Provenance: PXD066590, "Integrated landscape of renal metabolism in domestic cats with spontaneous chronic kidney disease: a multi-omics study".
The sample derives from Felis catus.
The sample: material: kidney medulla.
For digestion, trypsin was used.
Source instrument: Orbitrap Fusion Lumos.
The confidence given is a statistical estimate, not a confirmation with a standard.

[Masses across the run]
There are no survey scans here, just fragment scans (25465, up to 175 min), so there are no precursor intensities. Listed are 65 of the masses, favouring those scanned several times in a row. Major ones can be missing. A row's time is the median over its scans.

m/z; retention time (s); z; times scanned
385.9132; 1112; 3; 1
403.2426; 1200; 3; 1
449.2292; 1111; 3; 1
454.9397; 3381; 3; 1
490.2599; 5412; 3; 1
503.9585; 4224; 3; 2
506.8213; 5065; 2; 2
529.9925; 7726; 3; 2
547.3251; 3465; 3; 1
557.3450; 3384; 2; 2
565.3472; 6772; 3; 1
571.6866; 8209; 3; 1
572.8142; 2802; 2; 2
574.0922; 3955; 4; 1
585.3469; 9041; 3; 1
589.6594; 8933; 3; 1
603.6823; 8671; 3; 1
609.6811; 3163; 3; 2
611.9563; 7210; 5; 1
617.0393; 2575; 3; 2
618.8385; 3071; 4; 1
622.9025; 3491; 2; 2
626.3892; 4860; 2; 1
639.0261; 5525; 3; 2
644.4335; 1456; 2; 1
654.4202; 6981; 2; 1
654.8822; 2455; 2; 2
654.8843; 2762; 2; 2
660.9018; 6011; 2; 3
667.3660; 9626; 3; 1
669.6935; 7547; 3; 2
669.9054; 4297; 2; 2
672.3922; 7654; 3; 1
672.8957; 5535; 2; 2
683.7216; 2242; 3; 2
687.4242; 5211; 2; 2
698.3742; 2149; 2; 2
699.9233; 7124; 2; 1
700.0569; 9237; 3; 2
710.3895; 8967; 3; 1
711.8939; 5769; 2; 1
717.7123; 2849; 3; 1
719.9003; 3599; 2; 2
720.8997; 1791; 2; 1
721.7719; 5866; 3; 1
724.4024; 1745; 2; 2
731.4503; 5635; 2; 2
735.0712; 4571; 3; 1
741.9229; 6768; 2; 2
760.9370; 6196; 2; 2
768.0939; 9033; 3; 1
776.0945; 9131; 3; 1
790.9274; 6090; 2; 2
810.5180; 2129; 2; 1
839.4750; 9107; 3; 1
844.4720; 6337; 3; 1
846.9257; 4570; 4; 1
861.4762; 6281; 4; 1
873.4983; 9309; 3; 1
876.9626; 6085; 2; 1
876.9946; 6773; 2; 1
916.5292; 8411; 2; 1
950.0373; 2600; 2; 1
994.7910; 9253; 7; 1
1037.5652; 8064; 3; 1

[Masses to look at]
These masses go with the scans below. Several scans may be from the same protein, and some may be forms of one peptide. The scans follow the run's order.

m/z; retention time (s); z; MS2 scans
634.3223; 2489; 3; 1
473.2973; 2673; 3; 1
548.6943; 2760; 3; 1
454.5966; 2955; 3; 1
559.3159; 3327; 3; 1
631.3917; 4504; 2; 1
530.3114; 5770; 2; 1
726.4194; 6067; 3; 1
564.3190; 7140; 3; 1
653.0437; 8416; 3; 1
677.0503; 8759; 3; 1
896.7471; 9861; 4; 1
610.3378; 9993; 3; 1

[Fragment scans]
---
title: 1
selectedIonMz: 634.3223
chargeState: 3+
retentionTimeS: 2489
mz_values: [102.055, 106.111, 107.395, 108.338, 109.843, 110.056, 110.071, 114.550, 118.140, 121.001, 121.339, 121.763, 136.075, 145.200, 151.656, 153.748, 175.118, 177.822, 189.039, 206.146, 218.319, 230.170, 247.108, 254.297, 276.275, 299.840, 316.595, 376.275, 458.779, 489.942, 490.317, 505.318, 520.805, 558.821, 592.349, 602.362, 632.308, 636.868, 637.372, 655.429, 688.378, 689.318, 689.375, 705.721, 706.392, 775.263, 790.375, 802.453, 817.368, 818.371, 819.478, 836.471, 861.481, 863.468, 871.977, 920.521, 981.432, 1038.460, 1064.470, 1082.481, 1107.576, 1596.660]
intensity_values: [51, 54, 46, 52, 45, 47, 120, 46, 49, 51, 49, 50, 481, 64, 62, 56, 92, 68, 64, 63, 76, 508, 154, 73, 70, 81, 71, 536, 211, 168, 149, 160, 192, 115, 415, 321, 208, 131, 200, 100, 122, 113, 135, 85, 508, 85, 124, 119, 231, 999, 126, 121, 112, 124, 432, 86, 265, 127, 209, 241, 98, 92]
Putative peptide: (tmt)-TEGDGEYTLNSEK(tmt)
Confidence: 99%
From: Haptoglobin (E3UTY9)
Peaks accounted for: 818.371 -> b_6, 376.275 -> y_1, 230.170 -> intact tag, 706.392 -> y_4, 136.075 -> imm(Y), 592.349 -> y_3, 981.432 -> b_7, 1082.481 -> b_8, 1064.470 -> b_8-H2O, 632.308 -> b_4, 505.318 -> y_2, 819.478 -> y_5, 790.375 -> a_6, 688.378 -> y_4-H2O, 802.453 -> y_5-NH3, 920.521 -> y_6, 102.055 -> imm(E)

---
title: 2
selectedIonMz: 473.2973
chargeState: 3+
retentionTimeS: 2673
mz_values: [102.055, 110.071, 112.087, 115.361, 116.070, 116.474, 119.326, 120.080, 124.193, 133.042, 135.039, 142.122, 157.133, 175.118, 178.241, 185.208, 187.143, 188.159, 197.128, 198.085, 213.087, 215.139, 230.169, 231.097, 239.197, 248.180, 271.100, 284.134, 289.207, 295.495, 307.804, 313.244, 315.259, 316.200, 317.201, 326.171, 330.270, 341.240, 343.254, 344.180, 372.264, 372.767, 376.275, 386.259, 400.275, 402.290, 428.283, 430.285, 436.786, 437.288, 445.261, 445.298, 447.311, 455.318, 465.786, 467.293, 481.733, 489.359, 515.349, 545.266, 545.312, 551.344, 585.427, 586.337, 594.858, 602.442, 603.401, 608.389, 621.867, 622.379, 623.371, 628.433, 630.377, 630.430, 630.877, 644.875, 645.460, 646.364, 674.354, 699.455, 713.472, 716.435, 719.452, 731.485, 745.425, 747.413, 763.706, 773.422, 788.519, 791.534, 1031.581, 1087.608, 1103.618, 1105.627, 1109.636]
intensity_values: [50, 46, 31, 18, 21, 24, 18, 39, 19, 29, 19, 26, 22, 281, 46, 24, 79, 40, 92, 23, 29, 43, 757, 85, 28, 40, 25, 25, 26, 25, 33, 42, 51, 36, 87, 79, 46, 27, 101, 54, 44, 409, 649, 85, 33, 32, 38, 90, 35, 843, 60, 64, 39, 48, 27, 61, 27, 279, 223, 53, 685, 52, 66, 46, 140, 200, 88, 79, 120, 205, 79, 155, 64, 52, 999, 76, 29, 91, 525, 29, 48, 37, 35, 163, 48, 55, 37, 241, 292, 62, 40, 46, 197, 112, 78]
Putative peptide: (tmt)-SLDEVIK(tmt)R
Confidence: 98%
From: Aldehyde dehydrogenase domain-containing protein (ALDH1A1, A0ABI7Y9T4)
Peaks accounted for: 437.288 -> y_5++, 230.169 -> intact tag, 545.312 -> b_3, 674.354 -> b_4, 372.767 -> y_4++, 175.118 -> y_1, 773.422 -> b_5, 515.349 -> y_2-NH3, 622.379 -> b_7++, 628.433 -> y_3-NH3, 646.364 -> a_4, 430.285 -> b_2, 317.201 -> b_1, 467.293 -> parent-H2O+++, 551.344 -> y_7++, 102.055 -> imm(E), 745.425 -> a_5, 428.283 -> y_5-H2O++, 402.290 -> a_2, 112.087 -> imm(R-NH3), 645.460 -> y_3, 699.455 -> int(EVIK(tmt)), 289.207 -> a_1

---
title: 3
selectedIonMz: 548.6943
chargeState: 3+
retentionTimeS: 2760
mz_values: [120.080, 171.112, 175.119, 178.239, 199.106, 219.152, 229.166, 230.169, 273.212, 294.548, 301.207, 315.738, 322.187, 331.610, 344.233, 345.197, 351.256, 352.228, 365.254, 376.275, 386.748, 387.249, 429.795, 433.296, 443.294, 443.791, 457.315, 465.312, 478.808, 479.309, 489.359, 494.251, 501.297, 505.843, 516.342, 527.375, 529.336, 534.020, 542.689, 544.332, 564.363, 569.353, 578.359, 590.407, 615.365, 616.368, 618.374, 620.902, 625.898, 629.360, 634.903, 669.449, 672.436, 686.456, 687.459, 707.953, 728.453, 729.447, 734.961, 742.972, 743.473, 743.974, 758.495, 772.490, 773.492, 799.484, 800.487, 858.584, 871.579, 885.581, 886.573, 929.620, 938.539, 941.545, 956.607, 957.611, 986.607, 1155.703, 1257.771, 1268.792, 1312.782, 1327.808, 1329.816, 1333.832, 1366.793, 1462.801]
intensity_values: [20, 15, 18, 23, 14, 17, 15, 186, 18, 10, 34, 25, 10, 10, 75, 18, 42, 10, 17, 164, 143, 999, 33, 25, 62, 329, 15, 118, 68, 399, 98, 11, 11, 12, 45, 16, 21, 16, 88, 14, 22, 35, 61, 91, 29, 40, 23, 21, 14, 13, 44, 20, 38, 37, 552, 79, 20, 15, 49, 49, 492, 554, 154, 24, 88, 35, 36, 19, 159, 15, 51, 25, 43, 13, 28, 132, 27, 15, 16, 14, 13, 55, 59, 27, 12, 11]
Putative peptide: (tmt)-AK(tmt)DIAPTLK(tmt)
Confidence: 99%
From: Haptoglobin (E3UTY9)
Peaks accounted for: 387.249 -> b_3++, 687.459 -> y_4, 479.309 -> b_5++, 443.791 -> b_4++, 230.169 -> intact tag, 376.275 -> y_1, 871.579 -> y_6, 758.495 -> y_5, 957.611 -> b_5, 489.359 -> y_2, 590.407 -> y_3, 542.689 -> parent-H2O+++, 773.492 -> b_3, 344.233 -> y_4++, 578.359 -> b_7++, 886.573 -> b_4, 634.903 -> b_8++, 672.436 -> y_8++, 569.353 -> b_7-H2O++, 301.207 -> b_1, 986.607 -> y_7, 929.620 -> a_5, 669.449 -> y_4-H2O, 858.584 -> a_4, 273.212 -> a_1, 1155.703 -> b_7, 171.112 -> int(PT-CO), 1268.792 -> b_8, 625.898 -> b_8-H2O++, 199.106 -> int(PT)

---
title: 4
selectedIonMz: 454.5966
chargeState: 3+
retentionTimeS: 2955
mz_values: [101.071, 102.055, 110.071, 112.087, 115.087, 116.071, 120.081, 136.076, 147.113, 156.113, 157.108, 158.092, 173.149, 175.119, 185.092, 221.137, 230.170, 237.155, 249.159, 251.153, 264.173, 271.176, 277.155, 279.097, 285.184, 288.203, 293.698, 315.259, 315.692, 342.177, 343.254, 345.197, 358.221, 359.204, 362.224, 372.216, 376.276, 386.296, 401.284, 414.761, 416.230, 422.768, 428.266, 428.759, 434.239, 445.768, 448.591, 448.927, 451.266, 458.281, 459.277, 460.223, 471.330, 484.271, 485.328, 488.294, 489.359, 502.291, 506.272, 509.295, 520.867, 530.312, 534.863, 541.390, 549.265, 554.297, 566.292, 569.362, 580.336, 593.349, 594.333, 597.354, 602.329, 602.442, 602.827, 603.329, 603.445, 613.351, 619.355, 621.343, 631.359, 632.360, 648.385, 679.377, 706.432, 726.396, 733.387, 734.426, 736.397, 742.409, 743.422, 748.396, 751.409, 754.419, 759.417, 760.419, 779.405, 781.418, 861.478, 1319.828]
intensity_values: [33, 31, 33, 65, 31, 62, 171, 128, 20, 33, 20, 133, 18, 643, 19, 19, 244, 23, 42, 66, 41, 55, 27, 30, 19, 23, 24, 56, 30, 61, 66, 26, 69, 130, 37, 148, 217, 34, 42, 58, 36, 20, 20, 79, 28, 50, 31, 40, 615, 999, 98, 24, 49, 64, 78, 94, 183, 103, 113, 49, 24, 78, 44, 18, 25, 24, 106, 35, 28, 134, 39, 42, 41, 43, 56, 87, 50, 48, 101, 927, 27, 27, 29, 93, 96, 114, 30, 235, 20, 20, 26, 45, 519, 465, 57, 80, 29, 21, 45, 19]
Putative peptide: (tmt)-DRIEIFPSR
Confidence: 99%
From: V-type proton ATPase subunit D (A0ABI8AAC6)
Peaks accounted for: 175.119 -> y_1, 230.170 -> intact tag, 120.081 -> imm(F), 372.216 -> b_4++, 158.092 -> y_1-NH3, 359.204 -> y_3, 726.396 -> b_4-NH3, 506.272 -> y_4, 502.291 -> b_6++, 619.355 -> y_5, 428.759 -> b_5++, 251.153 -> b_2++, 112.087 -> imm(R-NH3), 484.271 -> b_2-NH3, 342.177 -> y_3-NH3, 509.295 -> y_8++, 861.478 -> y_7, 748.396 -> y_6, 597.354 -> b_3-NH3, 602.329 -> y_5-NH3, 448.927 -> parent-H2O+++ iso1, 594.333 -> b_8++, 448.591 -> parent-H2O+++, 102.055 -> imm(E), 743.422 -> b_4, 345.197 -> b_1, 157.108 -> y_1-H2O

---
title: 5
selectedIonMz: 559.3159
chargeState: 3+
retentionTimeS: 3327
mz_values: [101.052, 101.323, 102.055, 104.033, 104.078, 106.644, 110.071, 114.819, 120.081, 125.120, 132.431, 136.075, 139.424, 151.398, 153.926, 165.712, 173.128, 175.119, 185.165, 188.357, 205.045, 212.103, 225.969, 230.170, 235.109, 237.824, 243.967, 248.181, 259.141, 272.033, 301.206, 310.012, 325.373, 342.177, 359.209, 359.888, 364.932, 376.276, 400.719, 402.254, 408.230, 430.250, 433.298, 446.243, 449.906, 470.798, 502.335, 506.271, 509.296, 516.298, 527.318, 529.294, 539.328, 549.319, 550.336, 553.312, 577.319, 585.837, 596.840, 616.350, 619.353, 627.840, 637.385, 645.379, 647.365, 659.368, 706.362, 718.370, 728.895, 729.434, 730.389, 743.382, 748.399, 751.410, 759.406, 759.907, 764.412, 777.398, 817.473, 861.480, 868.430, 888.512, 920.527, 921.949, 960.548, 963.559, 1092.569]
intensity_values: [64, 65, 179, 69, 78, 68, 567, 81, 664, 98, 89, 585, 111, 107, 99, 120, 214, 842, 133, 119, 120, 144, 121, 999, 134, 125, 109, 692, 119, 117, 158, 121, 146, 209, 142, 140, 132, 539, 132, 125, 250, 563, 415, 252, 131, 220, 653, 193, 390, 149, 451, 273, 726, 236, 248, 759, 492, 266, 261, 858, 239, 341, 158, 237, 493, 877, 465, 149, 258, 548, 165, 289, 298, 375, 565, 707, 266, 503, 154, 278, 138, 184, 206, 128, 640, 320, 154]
Relative to scan 4, this peptide measures about 314.16 Da heavier. Shared peaks include that scan's y_1, y_3, y_4, y_5, y_6, y_7 and y_8++. Shifted by that mass, divided by the ion's charge: that scan's b_2++ to 408.230 (b_5++ here), b_4++ to 529.294 (b_7++ here), b_5++ to 585.837 (b_8++ here), b_8++ to 751.410 (b_11++ here).
Putative peptide: (ac)-SGK(tmt)DRIEIFPSR
Confidence: 99%
From: V-type proton ATPase subunit D (A0ABI8AAC6)
Peaks accounted for: 230.170 -> intact tag, 175.119 -> y_1, 553.312 -> parent-H2O+++, 120.081 -> imm(F), 577.319 -> b_8-NH3++, 509.296 -> y_8++, 751.410 -> b_11++, 748.399 -> y_6, 861.480 -> y_7, 529.294 -> b_7++, 585.837 -> b_8++, 408.230 -> b_5++, 619.353 -> y_5, 342.177 -> y_3-NH3, 506.271 -> y_4, 102.055 -> a_1, 730.389 -> y_6-H2O, 516.298 -> y_11+++, 359.209 -> y_3

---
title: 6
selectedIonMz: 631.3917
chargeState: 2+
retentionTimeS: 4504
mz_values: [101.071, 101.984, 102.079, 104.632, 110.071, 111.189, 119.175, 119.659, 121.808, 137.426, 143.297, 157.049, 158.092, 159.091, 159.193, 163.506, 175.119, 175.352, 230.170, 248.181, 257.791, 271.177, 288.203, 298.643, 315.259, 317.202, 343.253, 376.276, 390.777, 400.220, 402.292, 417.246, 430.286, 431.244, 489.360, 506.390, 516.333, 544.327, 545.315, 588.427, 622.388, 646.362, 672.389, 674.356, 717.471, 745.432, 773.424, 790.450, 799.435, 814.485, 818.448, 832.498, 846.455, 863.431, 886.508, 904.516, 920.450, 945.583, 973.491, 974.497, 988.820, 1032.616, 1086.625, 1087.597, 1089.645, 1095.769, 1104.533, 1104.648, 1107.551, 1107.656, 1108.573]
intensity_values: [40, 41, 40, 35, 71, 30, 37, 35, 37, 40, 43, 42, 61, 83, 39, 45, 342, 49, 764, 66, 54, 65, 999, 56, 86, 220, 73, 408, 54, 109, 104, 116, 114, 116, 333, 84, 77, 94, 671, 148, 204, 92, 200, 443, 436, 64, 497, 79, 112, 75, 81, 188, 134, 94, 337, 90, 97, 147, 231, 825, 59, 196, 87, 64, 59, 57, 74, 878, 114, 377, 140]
Relative to scan 2, the neutral mass is about 156.10 Da lighter. Shared peaks include that scan's b_1, b_2, b_3, b_4 and b_5. Shifted by that mass: scan 2's y_3 to 489.360 (y_2 here).
Putative peptide: (tmt)-SLDEVIK(tmt)
Confidence: 99%
From: Aldehyde dehydrogenase domain-containing protein (ALDH1A1, A0ABI7Y9T4)
Peaks accounted for: 230.170 -> intact tag, 545.315 -> b_3, 773.424 -> b_5, 674.356 -> b_4, 717.471 -> y_4, 376.276 -> y_1, 886.508 -> b_6, 489.360 -> y_2, 317.202 -> b_1, 622.388 -> parent-H2O++, 832.498 -> y_5, 588.427 -> y_3, 945.583 -> y_6, 430.286 -> b_2, 402.292 -> a_2, 646.362 -> a_4, 814.485 -> y_5-H2O, 745.432 -> a_5
Apparently also in the isolation window: (tmt)-GSGIQWDLR [z=2] - 175.119 -> y_1, 288.203 -> y_2, 431.244 -> b_3, 544.327 -> b_4, 672.389 -> b_5, 973.491 -> b_7

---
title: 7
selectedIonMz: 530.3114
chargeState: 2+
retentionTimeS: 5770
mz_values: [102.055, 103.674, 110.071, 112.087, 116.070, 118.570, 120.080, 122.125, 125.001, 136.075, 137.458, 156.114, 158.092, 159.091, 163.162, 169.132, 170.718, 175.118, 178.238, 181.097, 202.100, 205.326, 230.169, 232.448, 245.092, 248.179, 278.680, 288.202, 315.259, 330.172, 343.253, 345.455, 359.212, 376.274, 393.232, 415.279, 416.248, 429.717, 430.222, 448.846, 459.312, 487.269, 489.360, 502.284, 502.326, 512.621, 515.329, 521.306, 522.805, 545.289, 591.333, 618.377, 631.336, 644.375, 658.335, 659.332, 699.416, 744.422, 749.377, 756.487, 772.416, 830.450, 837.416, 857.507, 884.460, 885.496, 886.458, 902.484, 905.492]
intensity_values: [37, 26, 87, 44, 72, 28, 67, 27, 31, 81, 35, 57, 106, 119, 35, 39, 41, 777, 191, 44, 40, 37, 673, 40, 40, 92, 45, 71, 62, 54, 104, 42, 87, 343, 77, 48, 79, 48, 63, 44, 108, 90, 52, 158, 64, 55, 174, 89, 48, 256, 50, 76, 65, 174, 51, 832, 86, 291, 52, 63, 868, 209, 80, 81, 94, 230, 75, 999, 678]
Putative peptide: (tmt)-WEVGALR
Confidence: 70%
From: Sushi domain containing 2 (SUSD2, A0ABI7ZJR8), if the peptide is right
Peaks accounted for: 772.416 -> b_5, 175.118 -> y_1, 230.169 -> intact tag, 744.422 -> a_5, 545.289 -> b_2, 885.496 -> b_6, 515.329 -> y_5, 644.375 -> y_6, 159.091 -> imm(W), 158.092 -> y_1-NH3, 521.306 -> parent-H2O++, 857.507 -> a_6, 416.248 -> b_1, 288.202 -> y_2, 112.087 -> imm(R-NH3), 102.055 -> imm(E)

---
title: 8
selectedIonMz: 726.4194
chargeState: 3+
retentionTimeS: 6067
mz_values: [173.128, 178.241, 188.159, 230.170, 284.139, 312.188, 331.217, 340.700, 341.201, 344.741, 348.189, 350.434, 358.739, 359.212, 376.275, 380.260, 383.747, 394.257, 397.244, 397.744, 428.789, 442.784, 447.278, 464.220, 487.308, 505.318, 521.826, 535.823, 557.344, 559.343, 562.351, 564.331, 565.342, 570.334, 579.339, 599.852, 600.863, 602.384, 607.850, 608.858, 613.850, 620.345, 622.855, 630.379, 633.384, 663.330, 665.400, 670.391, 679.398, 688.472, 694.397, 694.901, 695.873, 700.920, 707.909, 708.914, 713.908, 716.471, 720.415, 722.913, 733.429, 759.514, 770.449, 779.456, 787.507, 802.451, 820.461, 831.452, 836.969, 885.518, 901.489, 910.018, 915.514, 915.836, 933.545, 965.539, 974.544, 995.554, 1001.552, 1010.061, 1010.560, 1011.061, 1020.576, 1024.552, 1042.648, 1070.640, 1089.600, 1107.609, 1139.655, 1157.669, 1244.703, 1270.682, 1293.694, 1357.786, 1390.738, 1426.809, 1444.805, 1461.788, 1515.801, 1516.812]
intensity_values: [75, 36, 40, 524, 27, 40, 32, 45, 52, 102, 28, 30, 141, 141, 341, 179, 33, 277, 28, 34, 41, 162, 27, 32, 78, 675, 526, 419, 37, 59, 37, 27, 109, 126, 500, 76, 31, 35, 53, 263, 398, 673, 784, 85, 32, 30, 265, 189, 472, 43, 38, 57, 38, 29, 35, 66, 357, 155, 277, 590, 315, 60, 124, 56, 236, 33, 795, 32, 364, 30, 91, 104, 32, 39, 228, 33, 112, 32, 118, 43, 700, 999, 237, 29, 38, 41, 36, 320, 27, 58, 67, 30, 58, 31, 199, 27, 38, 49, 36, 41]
Putative peptide: (tmt)-EK(tmt)APWSSLSIDEK(tmt)
Confidence: 99%
From: Cytochrome c oxidase subunit 4 (COX4I1, A0ABI7WGZ5)
Peaks accounted for: 820.461 -> y_5, 622.855 -> b_7++, 505.318 -> y_2, 620.345 -> y_3, 722.913 -> b_9++, 230.170 -> intact tag, 579.339 -> b_6++, 679.398 -> b_8++, 535.823 -> b_5++, 613.850 -> b_7-H2O++, 836.969 -> b_11++, 713.908 -> b_9-H2O++, 376.275 -> y_1, 1107.609 -> y_8, 733.429 -> y_4, 720.415 -> parent-H2O+++, 394.257 -> b_3++, 1020.576 -> y_7, 787.507 -> b_3, 933.545 -> y_6, 1390.738 -> y_10, 670.391 -> b_8-H2O++, 442.784 -> b_4++, 716.471 -> b_2, 358.739 -> b_2++, 359.212 -> b_1, 570.334 -> b_6-H2O++, 770.449 -> b_10-H2O++, 910.018 -> y_12++, 901.489 -> b_12++, 487.308 -> y_2-H2O, 1244.703 -> b_7, 759.514 -> a_3, 1157.669 -> b_6, 1293.694 -> y_9, 779.456 -> b_10++, 1461.788 -> y_11, 688.472 -> a_2, 1070.640 -> b_5, 1042.648 -> a_5, 695.873 -> y_10++, 1089.600 -> y_8-H2O, 802.451 -> y_5-H2O, 331.217 -> a_1, 1357.786 -> b_8, 1139.655 -> b_6-H2O, 1426.809 -> b_9-H2O, 284.139 -> int(PW)

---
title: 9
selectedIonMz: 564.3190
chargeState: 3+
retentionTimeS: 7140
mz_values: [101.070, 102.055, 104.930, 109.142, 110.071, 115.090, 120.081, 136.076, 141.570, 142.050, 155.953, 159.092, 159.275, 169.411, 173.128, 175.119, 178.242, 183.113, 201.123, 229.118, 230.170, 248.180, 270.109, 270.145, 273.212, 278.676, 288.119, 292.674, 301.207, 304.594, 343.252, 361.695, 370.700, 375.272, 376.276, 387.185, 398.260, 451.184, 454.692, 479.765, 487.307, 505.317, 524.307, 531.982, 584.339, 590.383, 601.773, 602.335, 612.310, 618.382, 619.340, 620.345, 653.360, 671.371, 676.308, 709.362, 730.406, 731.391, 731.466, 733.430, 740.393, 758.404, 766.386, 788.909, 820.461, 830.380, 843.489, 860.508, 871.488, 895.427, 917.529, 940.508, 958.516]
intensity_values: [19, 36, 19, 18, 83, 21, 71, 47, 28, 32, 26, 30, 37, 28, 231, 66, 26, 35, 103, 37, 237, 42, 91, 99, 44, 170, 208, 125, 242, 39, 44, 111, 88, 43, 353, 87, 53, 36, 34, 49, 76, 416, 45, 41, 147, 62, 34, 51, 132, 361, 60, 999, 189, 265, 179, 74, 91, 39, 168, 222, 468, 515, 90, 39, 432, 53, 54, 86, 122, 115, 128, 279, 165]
Against scan 8, the neutral mass is about 486.30 Da lighter. Shared peaks include that scan's y_1, y_2, y_3, y_4 and y_5. Shifted by that mass: that scan's b_3 to 301.207 (b_1 here), b_5 to 584.339 (b_3 here), b_6 to 671.371 (b_4 here), b_7 to 758.404 (b_5 here), b_8 to 871.488 (b_6 here).
Putative peptide: (tmt)-APWSSLSIDEK(tmt)
Confidence: 99%
From: Cytochrome c oxidase subunit 4 (COX4I1, A0ABI7WGZ5)
Peaks accounted for: 620.345 -> y_3, 758.404 -> b_5, 740.393 -> b_5-H2O, 820.461 -> y_5, 505.317 -> y_2, 376.276 -> y_1, 940.508 -> b_7-H2O, 671.371 -> b_4, 301.207 -> b_1, 230.170 -> intact tag, 173.128 -> int(SL-CO), 733.430 -> y_4, 653.360 -> b_4-H2O, 958.516 -> b_7, 584.339 -> b_3, 871.488 -> b_6, 201.123 -> int(SL), 730.406 -> a_5, 487.307 -> y_2-H2O, 843.489 -> a_6, 398.260 -> b_2, 602.335 -> y_3-H2O, 273.212 -> a_1, 229.118 -> int(ID), 102.055 -> imm(E), 183.113 -> int(SL-H2O), 159.092 -> imm(W)

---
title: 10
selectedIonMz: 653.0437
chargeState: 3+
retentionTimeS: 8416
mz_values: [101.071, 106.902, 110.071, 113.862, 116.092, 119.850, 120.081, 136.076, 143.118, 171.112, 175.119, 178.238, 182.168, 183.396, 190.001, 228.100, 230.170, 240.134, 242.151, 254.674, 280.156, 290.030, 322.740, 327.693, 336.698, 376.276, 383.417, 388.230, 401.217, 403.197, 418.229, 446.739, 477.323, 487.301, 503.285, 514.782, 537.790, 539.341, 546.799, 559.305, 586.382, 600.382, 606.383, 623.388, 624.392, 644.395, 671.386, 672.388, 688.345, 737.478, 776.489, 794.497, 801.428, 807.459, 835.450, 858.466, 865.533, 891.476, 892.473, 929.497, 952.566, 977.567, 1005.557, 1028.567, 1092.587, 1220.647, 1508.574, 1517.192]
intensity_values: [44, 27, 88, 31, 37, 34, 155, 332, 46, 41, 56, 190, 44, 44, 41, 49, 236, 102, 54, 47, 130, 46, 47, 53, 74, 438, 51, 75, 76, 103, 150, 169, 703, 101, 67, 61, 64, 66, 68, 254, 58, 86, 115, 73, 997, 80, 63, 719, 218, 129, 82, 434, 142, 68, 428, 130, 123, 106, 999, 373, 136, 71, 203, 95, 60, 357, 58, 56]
Putative peptide: (tmt)-NNTLYGLSAGIFTK(tmt)
Confidence: 99%
From: Aldehyde dehydrogenase domain-containing protein (ALDH1A1, A0ABI7Y9T4)
Peaks accounted for: 892.473 -> b_6, 624.392 -> y_3, 672.388 -> b_4, 477.323 -> y_2, 376.276 -> y_1, 794.497 -> y_5, 835.450 -> b_5, 1220.647 -> b_10, 136.076 -> imm(Y), 559.305 -> b_3, 230.170 -> intact tag, 1005.557 -> b_7, 120.081 -> imm(F), 952.566 -> y_7, 737.478 -> y_4, 865.533 -> y_6, 606.383 -> y_3-H2O, 776.489 -> y_5-H2O, 644.395 -> a_4, 977.567 -> a_7, 807.459 -> y_13++, 1092.587 -> b_8, 242.151 -> int(AGI), 143.118 -> int(GL-CO), 171.112 -> int(GL)

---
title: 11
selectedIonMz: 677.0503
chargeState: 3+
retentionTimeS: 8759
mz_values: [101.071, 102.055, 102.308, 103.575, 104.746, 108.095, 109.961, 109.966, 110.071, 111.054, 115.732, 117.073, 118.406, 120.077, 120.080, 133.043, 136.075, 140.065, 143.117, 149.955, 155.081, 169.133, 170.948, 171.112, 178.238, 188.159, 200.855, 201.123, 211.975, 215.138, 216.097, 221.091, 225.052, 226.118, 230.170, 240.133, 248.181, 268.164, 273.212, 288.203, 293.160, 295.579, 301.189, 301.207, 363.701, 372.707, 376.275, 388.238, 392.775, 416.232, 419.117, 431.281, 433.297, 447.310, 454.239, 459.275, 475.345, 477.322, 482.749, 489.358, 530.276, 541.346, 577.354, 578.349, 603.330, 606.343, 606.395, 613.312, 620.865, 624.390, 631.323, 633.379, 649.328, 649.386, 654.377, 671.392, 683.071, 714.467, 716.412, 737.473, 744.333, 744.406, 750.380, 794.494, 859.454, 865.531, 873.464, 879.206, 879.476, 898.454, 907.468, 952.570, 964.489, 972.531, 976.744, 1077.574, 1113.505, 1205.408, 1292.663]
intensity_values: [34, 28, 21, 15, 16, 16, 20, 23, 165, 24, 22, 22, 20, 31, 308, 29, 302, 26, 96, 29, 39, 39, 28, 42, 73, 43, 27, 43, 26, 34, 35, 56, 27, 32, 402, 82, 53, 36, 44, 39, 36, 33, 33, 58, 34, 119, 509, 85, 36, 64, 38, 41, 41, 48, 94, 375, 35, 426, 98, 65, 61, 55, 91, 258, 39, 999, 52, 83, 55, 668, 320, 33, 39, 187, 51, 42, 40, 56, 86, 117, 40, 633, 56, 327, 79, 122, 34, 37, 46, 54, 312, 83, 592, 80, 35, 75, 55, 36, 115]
Relative to scan 10, the neutral mass is about 72.02 Da heavier. Shared peaks include scan 10's y_1, y_2, y_3, y_4, y_5, y_6 and y_7. Shifted by that mass: that scan's b_3 to 631.323 (b_4 here), b_4 to 744.406 (b_5 here), b_5 to 907.468 (b_6 here), b_6 to 964.489 (b_7 here), b_7 to 1077.574 (b_8 here).
Putative peptide: (tmt)-AN(deam)NTLYGLSAGIFTK(tmt)
Confidence: 95%
From: Aldehyde dehydrogenase domain-containing protein (ALDH1A1, A0ABI7Y9T4)
Peaks accounted for: 624.390 -> y_3, 744.406 -> b_5, 964.489 -> b_7, 376.275 -> y_1, 477.322 -> y_2, 230.170 -> intact tag, 794.494 -> y_5, 631.323 -> b_4, 907.468 -> b_6, 120.080 -> imm(F), 136.075 -> imm(Y), 865.531 -> y_6, 737.473 -> y_4, 1292.663 -> b_11, 143.117 -> int(GL-CO), 716.412 -> a_5, 388.238 -> a_2, 613.312 -> b_4-H2O, 952.570 -> y_7, 1077.574 -> b_8, 416.232 -> b_2, 530.276 -> b_3, 301.207 -> b_1, 221.091 -> int(YG), 879.476 -> a_6, 273.212 -> a_1, 201.123 -> int(LS), 171.112 -> int(GL), 603.330 -> a_4, 216.097 -> int(NT), 215.138 -> int(TL)

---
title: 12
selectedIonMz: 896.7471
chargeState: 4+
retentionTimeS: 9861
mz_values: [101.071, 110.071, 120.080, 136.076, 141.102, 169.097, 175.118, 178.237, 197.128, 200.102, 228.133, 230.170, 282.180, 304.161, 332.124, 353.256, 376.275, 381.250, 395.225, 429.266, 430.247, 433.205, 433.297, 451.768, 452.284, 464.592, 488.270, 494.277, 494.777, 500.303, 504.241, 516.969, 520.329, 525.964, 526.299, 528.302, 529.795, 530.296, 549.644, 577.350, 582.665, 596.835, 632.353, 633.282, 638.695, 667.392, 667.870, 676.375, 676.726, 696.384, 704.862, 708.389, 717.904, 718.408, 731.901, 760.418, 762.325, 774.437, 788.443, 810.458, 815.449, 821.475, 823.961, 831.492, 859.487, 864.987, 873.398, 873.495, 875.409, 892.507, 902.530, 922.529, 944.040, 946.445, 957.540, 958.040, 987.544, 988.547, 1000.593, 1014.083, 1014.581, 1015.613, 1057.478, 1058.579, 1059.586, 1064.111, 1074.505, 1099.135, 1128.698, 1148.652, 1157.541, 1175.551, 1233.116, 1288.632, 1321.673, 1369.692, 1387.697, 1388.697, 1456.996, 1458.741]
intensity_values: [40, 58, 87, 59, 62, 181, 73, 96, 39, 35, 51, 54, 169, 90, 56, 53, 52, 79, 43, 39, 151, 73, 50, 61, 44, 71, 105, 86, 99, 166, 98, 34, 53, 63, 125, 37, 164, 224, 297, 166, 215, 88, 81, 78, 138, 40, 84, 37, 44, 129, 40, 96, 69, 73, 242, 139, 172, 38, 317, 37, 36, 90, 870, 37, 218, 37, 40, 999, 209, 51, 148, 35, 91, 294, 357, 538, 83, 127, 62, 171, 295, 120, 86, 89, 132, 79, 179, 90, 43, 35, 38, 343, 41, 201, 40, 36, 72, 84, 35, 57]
Putative peptide: (tmt)-RDELLAQHAAGALAVPALVAVLTQAIEEAEER
Confidence: 99%
From: Epiplakin 1 (EPPK1, A0ABI7VST6)
Peaks accounted for: 873.495 -> b_15++, 823.961 -> b_14++, 958.040 -> b_17++ iso1, 957.540 -> b_17++, 1175.551 -> y_10, 788.443 -> b_13++, 549.644 -> b_14+++, 1014.581 -> b_18++ iso1, 946.445 -> y_8, 731.901 -> b_12++, 582.665 -> b_15+++, 875.409 -> y_7, 1288.632 -> y_11, 169.097 -> int(PA), 1074.505 -> y_9, 762.325 -> y_6, 1014.083 -> b_18++, 282.180 -> int(PAL), 638.695 -> b_17+++, 696.384 -> b_11++, 488.270 -> b_12+++, 504.241 -> y_4, 1099.135 -> b_20++, 304.161 -> y_2, 596.835 -> b_8++, 1057.478 -> y_9-NH3, 667.870 -> b_10++, 1388.697 -> y_12 iso1, 632.353 -> b_9++, 381.250 -> int(LAVP), 633.282 -> y_5, 175.118 -> y_1, 433.205 -> y_3, 1387.697 -> y_12, 464.592 -> b_11+++, 525.964 -> b_13+++, 141.102 -> int(PA-CO), 110.071 -> imm(H), 1458.741 -> y_13, 230.170 -> intact tag, 452.284 -> int(PALVA), 101.071 -> imm(Q), 197.128 -> int(VP), 1157.541 -> y_10-H2O, 528.302 -> b_7++, 864.987 -> b_15-NH3++, 1369.692 -> y_12-H2O, 815.449 -> b_14-NH3++, 200.102 -> int(AQ)

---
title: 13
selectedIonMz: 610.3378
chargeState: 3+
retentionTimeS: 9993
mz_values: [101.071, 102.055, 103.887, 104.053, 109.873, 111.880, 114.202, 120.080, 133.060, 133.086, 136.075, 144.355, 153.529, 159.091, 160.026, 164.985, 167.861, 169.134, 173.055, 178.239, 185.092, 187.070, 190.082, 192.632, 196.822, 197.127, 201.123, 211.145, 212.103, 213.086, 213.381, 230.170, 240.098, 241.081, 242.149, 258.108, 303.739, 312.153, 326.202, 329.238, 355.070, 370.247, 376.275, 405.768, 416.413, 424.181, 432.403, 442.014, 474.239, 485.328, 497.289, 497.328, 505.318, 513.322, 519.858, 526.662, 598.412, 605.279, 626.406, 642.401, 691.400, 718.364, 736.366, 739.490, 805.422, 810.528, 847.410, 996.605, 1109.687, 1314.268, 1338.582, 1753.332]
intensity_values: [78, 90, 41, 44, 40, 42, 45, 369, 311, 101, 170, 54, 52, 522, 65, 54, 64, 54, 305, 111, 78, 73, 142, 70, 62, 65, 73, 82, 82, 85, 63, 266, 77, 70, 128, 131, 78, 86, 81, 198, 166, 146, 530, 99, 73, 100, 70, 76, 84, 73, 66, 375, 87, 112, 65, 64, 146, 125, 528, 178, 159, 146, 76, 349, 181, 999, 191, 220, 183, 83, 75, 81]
Putative peptide: (tmt)-VPSILAWIQETTAGN
Confidence: 99%
From: Haptoglobin (E3UTY9)
Peaks accounted for: 810.528 -> b_6, 626.406 -> b_4, 159.091 -> imm(W), 739.490 -> b_5, 133.060 -> y_1, 173.055 -> y_2-NH3, 230.170 -> intact tag, 996.605 -> b_7, 329.238 -> b_1, 1109.687 -> b_8, 598.412 -> a_4, 190.082 -> y_2, 513.322 -> b_3, 102.055 -> imm(E), 101.071 -> imm(Q), 485.328 -> a_3

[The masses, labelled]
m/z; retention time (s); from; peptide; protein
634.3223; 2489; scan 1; (tmt)-TEGDGEYTLNSEK(tmt); Haptoglobin (E3UTY9)
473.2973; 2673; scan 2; (tmt)-SLDEVIK(tmt)R; ALDH1A1
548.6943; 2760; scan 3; (tmt)-AK(tmt)DIAPTLK(tmt); Haptoglobin (E3UTY9)
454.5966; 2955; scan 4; (tmt)-DRIEIFPSR; V-type proton ATPase subunit D (A0ABI8AAC6)
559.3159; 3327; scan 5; (ac)-SGK(tmt)DRIEIFPSR; V-type proton ATPase subunit D (A0ABI8AAC6)
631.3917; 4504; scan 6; (tmt)-SLDEVIK(tmt); ALDH1A1
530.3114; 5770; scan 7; (tmt)-WEVGALR (uncertain); SUSD2, if the peptide is right
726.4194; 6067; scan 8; (tmt)-EK(tmt)APWSSLSIDEK(tmt); COX4I1
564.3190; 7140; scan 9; (tmt)-APWSSLSIDEK(tmt); COX4I1
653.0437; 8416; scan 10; (tmt)-NNTLYGLSAGIFTK(tmt); ALDH1A1
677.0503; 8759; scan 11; (tmt)-AN(deam)NTLYGLSAGIFTK(tmt); ALDH1A1
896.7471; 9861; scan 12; (tmt)-RDELLAQHAAGALAVPALVAVLTQAIEEAEER; EPPK1
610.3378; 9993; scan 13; (tmt)-VPSILAWIQETTAGN; Haptoglobin (E3UTY9)

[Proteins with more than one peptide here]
- Scans 1, 3 and 13: 3 peptides of Haptoglobin (E3UTY9). These scans cover residues 60-72, 155-163 and 333-347 of its 347 residues.
- Scans 2, 6, 10 and 11: 4 peptides of Aldehyde dehydrogenase domain-containing protein (ALDH1A1, A0ABI7Y9T4). These scans cover residues 413-435 of its 501 residues.
- Scans 4 and 5: 2 peptides of V-type proton ATPase subunit D (A0ABI8AAC6). These scans cover residues 2-13 of its 109 residues.
- Scans 8 and 9: 2 peptides of Cytochrome c oxidase subunit 4 (COX4I1, A0ABI7WGZ5). These scans cover residues 75-87 of its 178 residues.